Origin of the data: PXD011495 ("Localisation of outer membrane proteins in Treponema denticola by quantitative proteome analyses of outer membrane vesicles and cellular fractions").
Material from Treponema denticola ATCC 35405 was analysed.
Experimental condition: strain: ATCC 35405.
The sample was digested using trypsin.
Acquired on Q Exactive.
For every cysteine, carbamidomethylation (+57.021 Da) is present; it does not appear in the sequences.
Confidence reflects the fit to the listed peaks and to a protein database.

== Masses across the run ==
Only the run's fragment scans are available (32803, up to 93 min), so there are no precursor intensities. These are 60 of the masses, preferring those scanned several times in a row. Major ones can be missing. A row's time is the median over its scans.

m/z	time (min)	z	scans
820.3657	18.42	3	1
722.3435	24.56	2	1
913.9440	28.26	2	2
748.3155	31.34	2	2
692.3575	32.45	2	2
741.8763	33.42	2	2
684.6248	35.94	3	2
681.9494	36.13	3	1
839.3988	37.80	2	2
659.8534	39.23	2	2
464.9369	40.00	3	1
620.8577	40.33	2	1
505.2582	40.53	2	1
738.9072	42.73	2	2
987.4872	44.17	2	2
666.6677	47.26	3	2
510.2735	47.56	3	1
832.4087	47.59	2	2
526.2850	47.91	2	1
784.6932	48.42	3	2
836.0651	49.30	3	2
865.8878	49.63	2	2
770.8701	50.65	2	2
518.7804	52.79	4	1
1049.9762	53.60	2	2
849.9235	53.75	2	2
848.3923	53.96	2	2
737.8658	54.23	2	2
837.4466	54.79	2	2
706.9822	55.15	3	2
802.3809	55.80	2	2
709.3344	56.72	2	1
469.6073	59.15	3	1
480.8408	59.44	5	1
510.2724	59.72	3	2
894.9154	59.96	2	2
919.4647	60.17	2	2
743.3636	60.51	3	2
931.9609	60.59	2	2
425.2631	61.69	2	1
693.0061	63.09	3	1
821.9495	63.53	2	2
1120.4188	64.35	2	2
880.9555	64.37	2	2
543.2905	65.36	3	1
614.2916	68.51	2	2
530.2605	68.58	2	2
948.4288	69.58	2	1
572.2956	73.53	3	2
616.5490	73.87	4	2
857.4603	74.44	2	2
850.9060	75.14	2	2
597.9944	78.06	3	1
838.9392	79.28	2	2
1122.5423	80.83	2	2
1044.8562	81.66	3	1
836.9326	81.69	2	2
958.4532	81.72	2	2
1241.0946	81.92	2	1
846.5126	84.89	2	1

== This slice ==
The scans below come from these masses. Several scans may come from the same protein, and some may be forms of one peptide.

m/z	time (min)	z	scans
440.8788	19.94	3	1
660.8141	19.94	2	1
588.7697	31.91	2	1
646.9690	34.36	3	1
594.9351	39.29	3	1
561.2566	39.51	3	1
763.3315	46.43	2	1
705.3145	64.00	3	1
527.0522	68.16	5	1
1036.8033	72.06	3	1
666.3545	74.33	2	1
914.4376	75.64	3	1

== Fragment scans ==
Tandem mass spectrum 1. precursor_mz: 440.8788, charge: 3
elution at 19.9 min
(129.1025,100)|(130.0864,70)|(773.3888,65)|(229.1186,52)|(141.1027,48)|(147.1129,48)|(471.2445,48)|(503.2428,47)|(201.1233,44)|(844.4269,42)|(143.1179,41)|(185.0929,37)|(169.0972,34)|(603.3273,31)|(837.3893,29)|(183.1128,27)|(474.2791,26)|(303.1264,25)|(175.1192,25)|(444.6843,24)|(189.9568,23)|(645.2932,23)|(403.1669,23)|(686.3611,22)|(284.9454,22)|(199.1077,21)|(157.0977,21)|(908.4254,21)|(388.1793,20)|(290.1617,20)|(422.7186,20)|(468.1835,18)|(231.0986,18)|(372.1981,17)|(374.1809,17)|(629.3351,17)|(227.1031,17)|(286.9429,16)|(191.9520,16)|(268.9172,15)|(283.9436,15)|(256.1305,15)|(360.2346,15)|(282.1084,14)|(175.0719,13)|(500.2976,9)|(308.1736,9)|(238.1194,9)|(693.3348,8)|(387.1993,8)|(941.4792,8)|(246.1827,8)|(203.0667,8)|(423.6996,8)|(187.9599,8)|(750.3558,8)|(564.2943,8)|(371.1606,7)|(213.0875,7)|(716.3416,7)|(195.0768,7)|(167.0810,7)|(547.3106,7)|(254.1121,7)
Fragment assignments:
129.10 → y1-H2O
130.09 → y1-NH3
147.11 → y1
201.12 → a2
229.12 → b2
238.12 → SPA-H2O internal
256.13 → SPA internal
360.23 → y3
403.17 → PASM[Oxidation] internal
471.24 → y9-CH4SO 2+
474.28 → y4
503.24 → y9 2+
603.33 → y5
686.36 → y6-CH4SO
750.36 → y6
773.39 → y7-CH4SO
837.39 → y7
844.43 → y8-CH4SO
908.43 → y8
941.48 → y9-CH4SO
Suggested sequence: IDSPASM[Oxidation]ENGRK (prob. 99%)
Protein: DUF1565 domain-containing protein (TDE_2210, Q73KK8)

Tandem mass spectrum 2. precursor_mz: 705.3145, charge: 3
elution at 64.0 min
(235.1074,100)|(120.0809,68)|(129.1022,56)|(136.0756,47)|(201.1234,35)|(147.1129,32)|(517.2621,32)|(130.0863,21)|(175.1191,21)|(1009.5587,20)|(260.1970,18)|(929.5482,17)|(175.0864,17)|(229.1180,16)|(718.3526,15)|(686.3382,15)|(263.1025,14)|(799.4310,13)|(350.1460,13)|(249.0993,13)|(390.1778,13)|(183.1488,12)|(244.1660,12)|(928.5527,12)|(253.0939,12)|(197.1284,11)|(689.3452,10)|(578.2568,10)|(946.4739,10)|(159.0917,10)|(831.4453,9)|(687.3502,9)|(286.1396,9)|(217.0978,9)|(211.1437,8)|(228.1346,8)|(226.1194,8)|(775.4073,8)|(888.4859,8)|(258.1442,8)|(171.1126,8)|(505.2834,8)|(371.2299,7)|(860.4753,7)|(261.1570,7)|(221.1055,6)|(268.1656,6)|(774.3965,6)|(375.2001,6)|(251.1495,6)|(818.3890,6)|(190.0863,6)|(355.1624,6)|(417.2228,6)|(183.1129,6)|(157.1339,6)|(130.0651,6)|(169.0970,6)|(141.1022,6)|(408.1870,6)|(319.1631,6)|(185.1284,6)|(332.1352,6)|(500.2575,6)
Fragment assignments:
120.08 → imm. F
129.10 → y1-H2O
130.09 → y1-NH3
147.11 → y1
235.11 → a2
260.20 → y2
263.10 → b2
371.23 → y3-H2O
689.35 → y6
818.39 → y7
Suggested sequence: DFDDLDRFNSAEGNEELK (prob. 90%)
Protein: DUF1565 domain-containing protein (TDE_2210, Q73KK8)

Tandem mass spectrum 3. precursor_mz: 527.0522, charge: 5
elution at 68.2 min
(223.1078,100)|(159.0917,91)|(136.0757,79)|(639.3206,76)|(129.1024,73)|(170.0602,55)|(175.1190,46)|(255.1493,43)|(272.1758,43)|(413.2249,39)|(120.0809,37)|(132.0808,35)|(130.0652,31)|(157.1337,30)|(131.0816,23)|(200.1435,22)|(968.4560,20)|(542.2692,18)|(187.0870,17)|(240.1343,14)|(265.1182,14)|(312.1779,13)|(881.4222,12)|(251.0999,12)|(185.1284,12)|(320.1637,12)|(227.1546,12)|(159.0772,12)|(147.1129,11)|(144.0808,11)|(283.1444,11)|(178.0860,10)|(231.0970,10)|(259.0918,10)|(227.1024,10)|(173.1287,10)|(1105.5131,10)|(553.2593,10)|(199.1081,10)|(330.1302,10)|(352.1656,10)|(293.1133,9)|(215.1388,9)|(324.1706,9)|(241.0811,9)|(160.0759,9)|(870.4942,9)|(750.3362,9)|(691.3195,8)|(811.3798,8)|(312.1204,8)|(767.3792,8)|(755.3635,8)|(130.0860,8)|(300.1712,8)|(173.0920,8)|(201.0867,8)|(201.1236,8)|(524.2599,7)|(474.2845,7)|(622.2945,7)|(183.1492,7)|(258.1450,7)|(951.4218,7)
Fragment assignments: -
Suggested sequence: no confident match

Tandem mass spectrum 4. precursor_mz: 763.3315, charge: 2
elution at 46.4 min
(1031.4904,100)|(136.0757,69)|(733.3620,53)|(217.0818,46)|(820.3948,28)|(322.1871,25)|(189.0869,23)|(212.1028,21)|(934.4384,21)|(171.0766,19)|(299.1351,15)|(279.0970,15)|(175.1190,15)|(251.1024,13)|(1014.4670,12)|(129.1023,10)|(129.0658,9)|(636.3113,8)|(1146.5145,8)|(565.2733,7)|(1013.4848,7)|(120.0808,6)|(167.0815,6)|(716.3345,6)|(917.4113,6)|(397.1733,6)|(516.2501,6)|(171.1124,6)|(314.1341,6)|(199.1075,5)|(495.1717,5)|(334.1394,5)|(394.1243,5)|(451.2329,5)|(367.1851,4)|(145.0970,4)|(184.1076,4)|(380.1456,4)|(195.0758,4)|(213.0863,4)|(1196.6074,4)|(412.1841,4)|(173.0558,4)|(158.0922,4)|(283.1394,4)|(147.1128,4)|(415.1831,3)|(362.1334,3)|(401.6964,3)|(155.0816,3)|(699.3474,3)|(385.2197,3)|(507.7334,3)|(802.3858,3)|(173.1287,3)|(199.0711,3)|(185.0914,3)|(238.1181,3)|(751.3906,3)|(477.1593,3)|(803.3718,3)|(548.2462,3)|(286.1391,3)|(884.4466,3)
Fragment assignments:
120.08 → imm. F
136.08 → imm. Y
158.09 → y1-NH3
167.08 → SP-H2O internal
175.12 → y1
184.11 → PN-CO internal
185.09 → SP internal
189.09 → a2
199.07 → b2-H2O
212.10 → PN internal
213.09 → DP internal
217.08 → b2
251.10 → DY-CO internal
279.10 → DY internal
283.14 → PAN internal
299.14 → PNS internal
322.19 → y2
362.13 → b3-H2O
367.19 → y6 2+
380.15 → b3
394.12 → DYD internal
401.70 → y7-H2O 2+
412.18 → PANE internal
451.23 → y3
477.16 → b4-H2O
495.17 → b4
507.73 → y9-NH3 2+
516.25 → y9 2+
548.25 → y4-NH3
565.27 → y4
636.31 → y5
716.33 → y6-NH3
733.36 → y6
802.39 → y7-H2O
803.37 → y7-NH3
820.39 → y7
917.41 → y8-NH3
934.44 → y8
1013.48 → y9-H2O
1014.47 → y9-NH3
1031.49 → y9
1146.51 → y10
Suggested sequence: TDYDPNSPANEFR (prob. 99%)
Protein: DUF1565 domain-containing protein (TDE_2210, Q73KK8)

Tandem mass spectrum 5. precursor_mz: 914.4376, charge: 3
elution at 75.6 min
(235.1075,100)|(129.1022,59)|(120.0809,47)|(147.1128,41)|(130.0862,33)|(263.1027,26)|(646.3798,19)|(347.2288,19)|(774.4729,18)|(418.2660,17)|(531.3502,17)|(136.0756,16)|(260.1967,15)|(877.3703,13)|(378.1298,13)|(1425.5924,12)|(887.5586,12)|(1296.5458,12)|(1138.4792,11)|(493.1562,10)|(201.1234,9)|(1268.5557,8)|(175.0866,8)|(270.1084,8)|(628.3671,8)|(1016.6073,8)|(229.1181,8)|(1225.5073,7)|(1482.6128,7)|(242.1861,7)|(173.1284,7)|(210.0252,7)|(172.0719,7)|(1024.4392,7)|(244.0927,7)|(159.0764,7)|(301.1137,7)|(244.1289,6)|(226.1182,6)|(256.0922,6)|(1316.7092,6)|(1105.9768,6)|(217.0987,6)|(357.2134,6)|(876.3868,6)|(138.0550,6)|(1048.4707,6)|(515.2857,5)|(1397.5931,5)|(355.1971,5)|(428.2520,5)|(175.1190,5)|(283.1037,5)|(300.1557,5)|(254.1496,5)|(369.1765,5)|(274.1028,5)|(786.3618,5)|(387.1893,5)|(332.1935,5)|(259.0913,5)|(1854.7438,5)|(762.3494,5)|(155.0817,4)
Against scan 2, the neutral mass is about 627.37 Da heavier. Shared peaks include that scan's b2, y1 and y2. Shifted by that mass: that scan's y6 to 1316.71 (y12 here).
Fragment assignments:
120.08 → imm. F
129.10 → y1-H2O
130.09 → y1-NH3
147.11 → y1
159.08 → SA internal
172.07 → GN internal
201.12 → y4-NH3 2+
229.12 → DL internal
235.11 → a2
242.19 → y2-H2O
244.09 → NE internal
244.13 → KD internal
259.09 → EE internal
260.20 → y2
263.10 → b2
283.10 → EGN-H2O internal
300.16 → DIA internal
301.11 → EGN internal
347.23 → y3
357.21 → LKD internal
378.13 → b3
387.19 → DIAS internal
418.27 → y4
428.25 → KDIA internal
493.16 → b4
531.35 → y5
628.37 → y6-H2O
646.38 → y6
774.47 → y7
877.37 → b7
887.56 → y8
1016.61 → y9
1024.44 → b8
1048.47 → b18 2+
1105.98 → b19 2+
1138.48 → b9
1225.51 → b10
1268.56 → a11
1296.55 → b11
1316.71 → y12
1397.59 → a12
1425.59 → b12
1482.61 → b13
1854.74 → b16
Suggested sequence: DFDDLDRFNSAEGNEELKDIASLK (prob. 99%)
Protein: DUF1565 domain-containing protein (TDE_2210, Q73KK8)

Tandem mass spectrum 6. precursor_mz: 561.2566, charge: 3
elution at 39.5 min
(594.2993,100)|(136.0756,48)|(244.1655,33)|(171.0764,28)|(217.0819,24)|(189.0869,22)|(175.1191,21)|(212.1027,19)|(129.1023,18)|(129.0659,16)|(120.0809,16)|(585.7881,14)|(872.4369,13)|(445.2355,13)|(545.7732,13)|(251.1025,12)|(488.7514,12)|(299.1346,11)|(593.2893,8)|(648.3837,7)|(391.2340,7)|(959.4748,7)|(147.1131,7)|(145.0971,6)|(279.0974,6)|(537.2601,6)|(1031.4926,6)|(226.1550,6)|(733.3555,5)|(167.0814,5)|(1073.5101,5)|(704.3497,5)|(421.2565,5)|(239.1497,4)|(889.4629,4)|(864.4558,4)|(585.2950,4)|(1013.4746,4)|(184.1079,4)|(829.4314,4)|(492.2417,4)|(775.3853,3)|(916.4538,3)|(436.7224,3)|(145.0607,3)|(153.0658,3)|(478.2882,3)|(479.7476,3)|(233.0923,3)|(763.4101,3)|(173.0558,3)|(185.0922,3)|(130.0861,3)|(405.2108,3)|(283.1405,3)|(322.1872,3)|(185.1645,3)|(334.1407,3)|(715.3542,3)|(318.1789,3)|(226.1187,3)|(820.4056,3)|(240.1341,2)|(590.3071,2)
Against scan 4, the neutral mass is about 156.10 Da heavier. Shared peaks include that scan's b2 and y1. Shifted by that mass, divided by the ion's charge: that scan's y2 to 478.29 (y3 here), y6 to 889.46 (y7 here), y6 2+ to 445.24 (y7 2+ here), y9 2+ to 594.30 (y10 2+ here).
Fragment assignments:
120.08 → imm. F
136.08 → imm. Y
167.08 → SP-H2O internal
175.12 → y1
184.11 → PN-CO internal
185.09 → SP internal
189.09 → a2
212.10 → PN internal
217.08 → b2
251.10 → DY-CO internal
279.10 → DY internal
283.14 → PAN internal
299.13 → PNS internal
436.72 → y7-NH3 2+
445.24 → y7 2+
478.29 → y3
479.75 → y8-H2O 2+
488.75 → y8 2+
537.26 → y9-NH3 2+
545.77 → y9 2+
585.30 → y10-H2O 2+
585.79 → y10-NH3 2+
590.31 → y4-NH3
594.30 → y10 2+
704.35 → y5-NH3
715.35 → PANEFR internal
775.39 → y6-NH3
872.44 → y7-NH3
889.46 → y7
959.47 → y8-NH3
1073.51 → y9-NH3
Suggested sequence: TDYDPNSPANEFRR (prob. 99%)
Protein: DUF1565 domain-containing protein (TDE_2210, Q73KK8)
Probably co-isolated: VLAHPASVDSITSSGNK (3+), giving y1 147.11, y3 318.18, y4 405.21, b4 421.26, y5 492.24, y6 593.29

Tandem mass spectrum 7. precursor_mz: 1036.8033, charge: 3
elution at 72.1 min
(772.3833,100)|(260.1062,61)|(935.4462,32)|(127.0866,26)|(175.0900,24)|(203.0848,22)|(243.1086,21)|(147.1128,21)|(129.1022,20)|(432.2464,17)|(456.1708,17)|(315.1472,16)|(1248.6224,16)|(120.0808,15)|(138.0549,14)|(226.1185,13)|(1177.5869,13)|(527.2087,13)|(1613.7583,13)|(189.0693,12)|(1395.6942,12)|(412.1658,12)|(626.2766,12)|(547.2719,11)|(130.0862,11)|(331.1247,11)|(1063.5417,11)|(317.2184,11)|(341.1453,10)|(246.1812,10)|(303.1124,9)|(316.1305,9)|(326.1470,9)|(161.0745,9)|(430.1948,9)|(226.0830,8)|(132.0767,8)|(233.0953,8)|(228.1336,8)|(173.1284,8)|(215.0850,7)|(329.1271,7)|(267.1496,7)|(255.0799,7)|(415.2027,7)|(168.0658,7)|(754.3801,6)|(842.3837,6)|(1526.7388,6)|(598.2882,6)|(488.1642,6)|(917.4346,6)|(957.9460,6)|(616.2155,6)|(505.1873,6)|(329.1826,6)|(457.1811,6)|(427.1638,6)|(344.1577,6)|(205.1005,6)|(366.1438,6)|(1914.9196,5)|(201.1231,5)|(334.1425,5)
Fragment assignments:
120.08 → imm. F
129.10 → y1-H2O
130.09 → y1-NH3
147.11 → y1
161.07 → MG-CO internal
173.13 → TV-CO internal
175.09 → a2
189.07 → MG internal
201.12 → TV internal
203.08 → b2
205.10 → TM-CO internal
215.09 → TM-H2O internal
226.12 → PQ internal
228.13 → VQ internal
233.10 → TM internal
243.11 → NQ internal
246.18 → y2
260.11 → b3
303.11 → GMN internal
316.13 → TMT-H2O internal
317.22 → y3
326.15 → NQT-H2O internal
329.18 → TVQ internal
331.12 → QSD internal
334.14 → TMT internal
341.15 → PQD internal
344.16 → NQT internal
430.19 → VQSD internal
432.25 → y4
456.17 → PQDD internal
488.16 → b5-NH3
505.19 → b5
527.21 → PQDDA internal
547.27 → y5
616.22 → b6-NH3
626.28 → PQDDAV internal
754.38 → y7-H2O
772.38 → y7
917.43 → y8-H2O
935.45 → y8
957.95 → y17 2+
1063.54 → y9
1177.59 → y10
1248.62 → y11
1395.69 → y12
1526.74 → y13
1613.76 → y14
Suggested sequence: AMGMNQTMTVQSDVSMFANKYPQDDAVK isolated at M+1 (prob. 98%)
Protein: DUF1565 domain-containing protein (TDE_2210, Q73KK8)

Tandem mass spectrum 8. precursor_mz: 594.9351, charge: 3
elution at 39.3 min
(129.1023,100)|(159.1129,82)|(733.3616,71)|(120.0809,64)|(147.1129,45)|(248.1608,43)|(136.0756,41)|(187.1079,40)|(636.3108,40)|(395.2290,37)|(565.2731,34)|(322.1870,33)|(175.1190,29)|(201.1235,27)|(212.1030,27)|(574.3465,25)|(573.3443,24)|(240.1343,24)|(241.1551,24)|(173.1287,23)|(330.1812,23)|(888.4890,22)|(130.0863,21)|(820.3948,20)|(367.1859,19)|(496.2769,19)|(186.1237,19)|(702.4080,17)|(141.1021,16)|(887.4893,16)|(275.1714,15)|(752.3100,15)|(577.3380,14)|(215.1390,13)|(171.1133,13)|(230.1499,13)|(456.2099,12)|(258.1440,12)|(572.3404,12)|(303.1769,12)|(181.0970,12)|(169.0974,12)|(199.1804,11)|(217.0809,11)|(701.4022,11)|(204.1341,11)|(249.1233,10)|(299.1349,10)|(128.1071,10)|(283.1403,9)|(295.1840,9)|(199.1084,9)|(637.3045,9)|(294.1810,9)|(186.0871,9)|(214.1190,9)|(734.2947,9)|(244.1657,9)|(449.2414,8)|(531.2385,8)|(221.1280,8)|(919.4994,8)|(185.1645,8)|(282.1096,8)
Relative to scan 4, this peptide measures about 257.14 Da heavier. Shared peaks include scan 4's y1, y2, y4, y5, y6, y6 2+ and y7. Shifted by that mass: that scan's b4 to 752.31 (b6 here).
Fragment assignments:
120.08 → imm. F
136.08 → imm. Y
175.12 → y1
230.15 → a2
240.13 → b2-H2O
258.14 → b2
283.14 → y4 2+
299.13 → PNS internal
322.19 → y2
367.19 → y6 2+
456.21 → b4-H2O
565.27 → y4
636.31 → y5
733.36 → y6
734.29 → b6-H2O
752.31 → b6
820.39 → y7
Suggested sequence: EKTDYDPNSPANEFR (prob. 99%)
Protein: DUF1565 domain-containing protein (TDE_2210, Q73KK8)

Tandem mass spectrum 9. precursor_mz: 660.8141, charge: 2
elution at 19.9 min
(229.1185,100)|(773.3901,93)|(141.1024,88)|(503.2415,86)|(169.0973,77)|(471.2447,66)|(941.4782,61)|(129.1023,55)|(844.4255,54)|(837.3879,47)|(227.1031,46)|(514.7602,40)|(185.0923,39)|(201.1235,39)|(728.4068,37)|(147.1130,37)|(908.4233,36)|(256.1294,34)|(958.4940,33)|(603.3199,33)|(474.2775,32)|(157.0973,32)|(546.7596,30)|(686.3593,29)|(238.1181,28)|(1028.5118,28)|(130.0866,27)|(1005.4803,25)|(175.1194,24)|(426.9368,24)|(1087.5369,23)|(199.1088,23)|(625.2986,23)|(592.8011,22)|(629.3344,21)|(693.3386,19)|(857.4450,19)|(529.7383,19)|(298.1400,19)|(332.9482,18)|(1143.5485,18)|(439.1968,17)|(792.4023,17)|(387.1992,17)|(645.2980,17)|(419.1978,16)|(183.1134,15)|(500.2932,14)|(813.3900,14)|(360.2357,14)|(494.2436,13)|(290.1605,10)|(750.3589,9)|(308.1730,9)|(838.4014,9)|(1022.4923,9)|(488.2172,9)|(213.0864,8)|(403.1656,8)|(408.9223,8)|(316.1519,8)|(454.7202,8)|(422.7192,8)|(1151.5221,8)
Same neutral mass as scan 1, at another charge and at about the same time. Recurring here: scan 1's y1, y3, y4, y5, y6, y7, y8 and y9 2+.
Fragment assignments:
129.10 → y1-H2O
130.09 → y1-NH3
147.11 → y1
201.12 → a2
229.12 → b2
238.12 → SPA-H2O internal
256.13 → SPA internal
298.14 → b3-H2O
316.15 → b3
360.24 → y3
387.20 → y7-CH4SO 2+
403.17 → PASM[Oxidation] internal
419.20 → y7 2+
422.72 → y8-CH4SO 2+
454.72 → y8 2+
471.24 → y9-CH4SO 2+
474.28 → y4
494.24 → y9-H2O 2+
503.24 → y9 2+
514.76 → y10-CH4SO 2+
546.76 → y10 2+
603.32 → y5
686.36 → y6-CH4SO
750.36 → y6
773.39 → y7-CH4SO
837.39 → y7
844.43 → y8-CH4SO
908.42 → y8
941.48 → y9-CH4SO
1005.48 → y9
1028.51 → y10-CH4SO
Suggested sequence: IDSPASM[Oxidation]ENGRK (prob. 99%)
Protein: DUF1565 domain-containing protein (TDE_2210, Q73KK8)

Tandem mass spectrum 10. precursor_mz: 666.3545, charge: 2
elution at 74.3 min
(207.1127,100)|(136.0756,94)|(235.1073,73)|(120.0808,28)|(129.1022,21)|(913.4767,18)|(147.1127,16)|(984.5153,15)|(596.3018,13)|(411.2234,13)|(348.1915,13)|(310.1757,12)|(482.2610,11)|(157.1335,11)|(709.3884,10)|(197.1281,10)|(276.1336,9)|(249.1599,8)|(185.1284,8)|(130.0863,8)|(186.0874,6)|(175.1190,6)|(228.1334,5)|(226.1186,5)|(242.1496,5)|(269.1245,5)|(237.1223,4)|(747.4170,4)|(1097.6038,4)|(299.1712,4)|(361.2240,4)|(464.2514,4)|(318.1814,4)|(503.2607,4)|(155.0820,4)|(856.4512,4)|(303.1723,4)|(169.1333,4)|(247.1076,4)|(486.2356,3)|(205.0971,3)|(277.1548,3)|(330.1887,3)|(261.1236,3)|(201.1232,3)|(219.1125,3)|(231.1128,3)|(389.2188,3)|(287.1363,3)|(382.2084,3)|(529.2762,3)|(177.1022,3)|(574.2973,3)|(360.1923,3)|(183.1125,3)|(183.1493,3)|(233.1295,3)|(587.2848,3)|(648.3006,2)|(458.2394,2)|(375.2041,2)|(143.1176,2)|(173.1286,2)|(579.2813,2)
Fragment assignments:
120.08 → imm. F
129.10 → y1-H2O
130.09 → y1-NH3
136.08 → imm. Y
147.11 → y1
157.13 → LA-CO internal
177.10 → GF-CO internal
185.13 → LA internal
186.09 → NA internal
205.10 → GF internal
207.11 → a2
228.13 → LN internal
235.11 → b2
242.15 → LAG internal
249.16 → YL-CO internal
269.12 → NAT-H2O internal
276.13 → AGF internal
277.15 → YL internal
287.14 → NAT internal
299.17 → LNA internal
310.18 → y2
318.18 → GFL internal
348.19 → b3
375.20 → FLN internal
389.22 → LAGF internal
411.22 → y3
458.24 → b5-H2O
464.25 → y4-H2O
482.26 → y4
579.28 → y5-NH3
596.30 → y5
709.39 → y6
856.45 → y7
913.48 → y8
984.52 → y9
1097.60 → y10
Suggested sequence: AYLAGFLNATYK (prob. 99%)
Protein: DUF1565 domain-containing protein (TDE_2210, Q73KK8)

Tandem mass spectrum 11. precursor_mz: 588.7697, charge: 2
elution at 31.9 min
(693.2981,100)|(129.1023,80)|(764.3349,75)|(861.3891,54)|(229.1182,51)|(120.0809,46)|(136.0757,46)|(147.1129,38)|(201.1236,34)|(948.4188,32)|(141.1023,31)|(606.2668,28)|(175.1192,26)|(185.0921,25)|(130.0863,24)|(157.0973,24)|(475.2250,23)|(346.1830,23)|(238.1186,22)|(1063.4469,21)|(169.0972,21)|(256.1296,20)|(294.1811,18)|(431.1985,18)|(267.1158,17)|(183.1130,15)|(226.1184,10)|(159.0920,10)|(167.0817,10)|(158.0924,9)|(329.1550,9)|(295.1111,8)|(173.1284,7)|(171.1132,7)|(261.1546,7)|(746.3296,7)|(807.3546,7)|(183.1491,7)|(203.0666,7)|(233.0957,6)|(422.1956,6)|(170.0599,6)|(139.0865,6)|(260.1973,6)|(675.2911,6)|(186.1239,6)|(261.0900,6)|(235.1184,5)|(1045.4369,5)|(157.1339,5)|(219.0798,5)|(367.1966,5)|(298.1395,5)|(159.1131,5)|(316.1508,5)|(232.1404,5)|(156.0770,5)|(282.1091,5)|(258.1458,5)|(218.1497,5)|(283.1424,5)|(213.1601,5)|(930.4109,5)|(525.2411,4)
Against scan 9, the neutral mass is about 144.09 Da lighter. Recurring here: that scan's b2 and b3. Shifted by that mass, divided by the ion's charge: scan 9's y6 to 606.27 (y5 here), y7 to 693.30 (y6 here), y8 to 764.33 (y7 here), y9 to 861.39 (y8 here), y9 2+ to 431.20 (y8 2+ here).
Fragment assignments:
141.10 → PA-CO internal
157.10 → SP-CO internal
158.09 → y1-NH3
167.08 → SP-H2O internal
169.10 → PA internal
175.12 → y1
185.09 → SP internal
201.12 → a2
203.07 → DS internal
219.08 → SM internal
229.12 → b2
232.14 → y2
233.10 → ME-CO internal
238.12 → SPA-H2O internal
256.13 → SPA internal
261.09 → ME internal
298.14 → b3-H2O
316.15 → b3
329.16 → y3-NH3
346.18 → y3
422.20 → y8-H2O 2+
431.20 → y8 2+
475.23 → y4
606.27 → y5
675.29 → y6-H2O
693.30 → y6
746.33 → y7-H2O
764.33 → y7
861.39 → y8
930.41 → y9-H2O
948.42 → y9
1045.44 → y10-H2O
1063.45 → y10
Suggested sequence: IDSPASMENGR (prob. 99%)
Protein: DUF1565 domain-containing protein (TDE_2210, Q73KK8)

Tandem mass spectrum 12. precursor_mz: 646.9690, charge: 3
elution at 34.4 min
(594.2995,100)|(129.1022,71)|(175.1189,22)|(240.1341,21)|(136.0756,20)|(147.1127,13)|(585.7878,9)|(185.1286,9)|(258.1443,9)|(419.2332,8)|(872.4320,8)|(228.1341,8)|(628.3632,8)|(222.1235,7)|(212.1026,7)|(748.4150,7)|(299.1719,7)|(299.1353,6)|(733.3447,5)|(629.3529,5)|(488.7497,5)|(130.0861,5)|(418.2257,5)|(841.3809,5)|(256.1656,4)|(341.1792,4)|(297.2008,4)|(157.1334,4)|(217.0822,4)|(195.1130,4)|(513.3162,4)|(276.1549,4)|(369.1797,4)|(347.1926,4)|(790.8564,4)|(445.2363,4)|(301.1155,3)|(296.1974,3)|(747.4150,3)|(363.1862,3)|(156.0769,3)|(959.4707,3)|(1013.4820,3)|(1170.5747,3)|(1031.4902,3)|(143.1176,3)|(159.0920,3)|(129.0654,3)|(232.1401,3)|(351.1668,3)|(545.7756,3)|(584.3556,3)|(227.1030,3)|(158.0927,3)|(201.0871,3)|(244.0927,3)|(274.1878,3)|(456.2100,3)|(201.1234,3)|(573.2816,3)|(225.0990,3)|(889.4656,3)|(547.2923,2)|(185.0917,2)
Compared with scan 8, the neutral mass is about 156.10 Da heavier. Shared peaks include scan 8's b2 and y1. Shifted by that mass, divided by the ion's charge: scan 8's y6 to 889.47 (y7 here), y6 2+ to 445.24 (y7 2+ here).
Fragment assignments:
136.08 → imm. Y
158.09 → y1-NH3
175.12 → y1
185.09 → SP internal
212.10 → PN internal
217.08 → TD internal
240.13 → b2-H2O
244.09 → NE internal
258.14 → b2
299.14 → PNS internal
341.18 → b3-H2O
445.24 → y7 2+
456.21 → b4-H2O
488.75 → y8 2+
545.78 → y9 2+
585.79 → y10-NH3 2+
594.30 → y10 2+
733.34 → y12 2+
790.86 → y13 2+
841.38 → y14 2+
872.43 → y7-NH3
889.47 → y7
959.47 → y8-NH3
1170.57 → y10-NH3
Suggested sequence: EKTDYDPNSPANEFRR (prob. 99%)
Protein: DUF1565 domain-containing protein (TDE_2210, Q73KK8)

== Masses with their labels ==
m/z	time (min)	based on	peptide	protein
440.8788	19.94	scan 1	IDSPASM[Oxidation]ENGRK	DUF1565 domain-containing protein (Q73KK8)
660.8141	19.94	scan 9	IDSPASM[Oxidation]ENGRK	DUF1565 domain-containing protein (Q73KK8)
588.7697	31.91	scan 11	IDSPASMENGR	DUF1565 domain-containing protein (Q73KK8)
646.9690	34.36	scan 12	EKTDYDPNSPANEFRR	DUF1565 domain-containing protein (Q73KK8)
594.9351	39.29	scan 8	EKTDYDPNSPANEFR	DUF1565 domain-containing protein (Q73KK8)
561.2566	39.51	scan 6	TDYDPNSPANEFRR	DUF1565 domain-containing protein (Q73KK8)
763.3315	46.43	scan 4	TDYDPNSPANEFR	DUF1565 domain-containing protein (Q73KK8)
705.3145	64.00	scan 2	DFDDLDRFNSAEGNEELK	DUF1565 domain-containing protein (Q73KK8)
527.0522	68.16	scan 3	no label	-
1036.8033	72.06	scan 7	AMGMNQTMTVQSDVSMFANKYPQDDAVK isolated at M+1	DUF1565 domain-containing protein (Q73KK8)
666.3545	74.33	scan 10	AYLAGFLNATYK	DUF1565 domain-containing protein (Q73KK8)
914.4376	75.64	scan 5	DFDDLDRFNSAEGNEELKDIASLK	DUF1565 domain-containing protein (Q73KK8)

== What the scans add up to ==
- Scans 1, 2, 4, 5, 6, 7, 8, 9, 10, 11 and 12: 10 peptides of DUF1565 domain-containing protein (TDE_2210, Q73KK8). These scans cover residues 295-306, 337-360 and 366-421 of its 435 residues.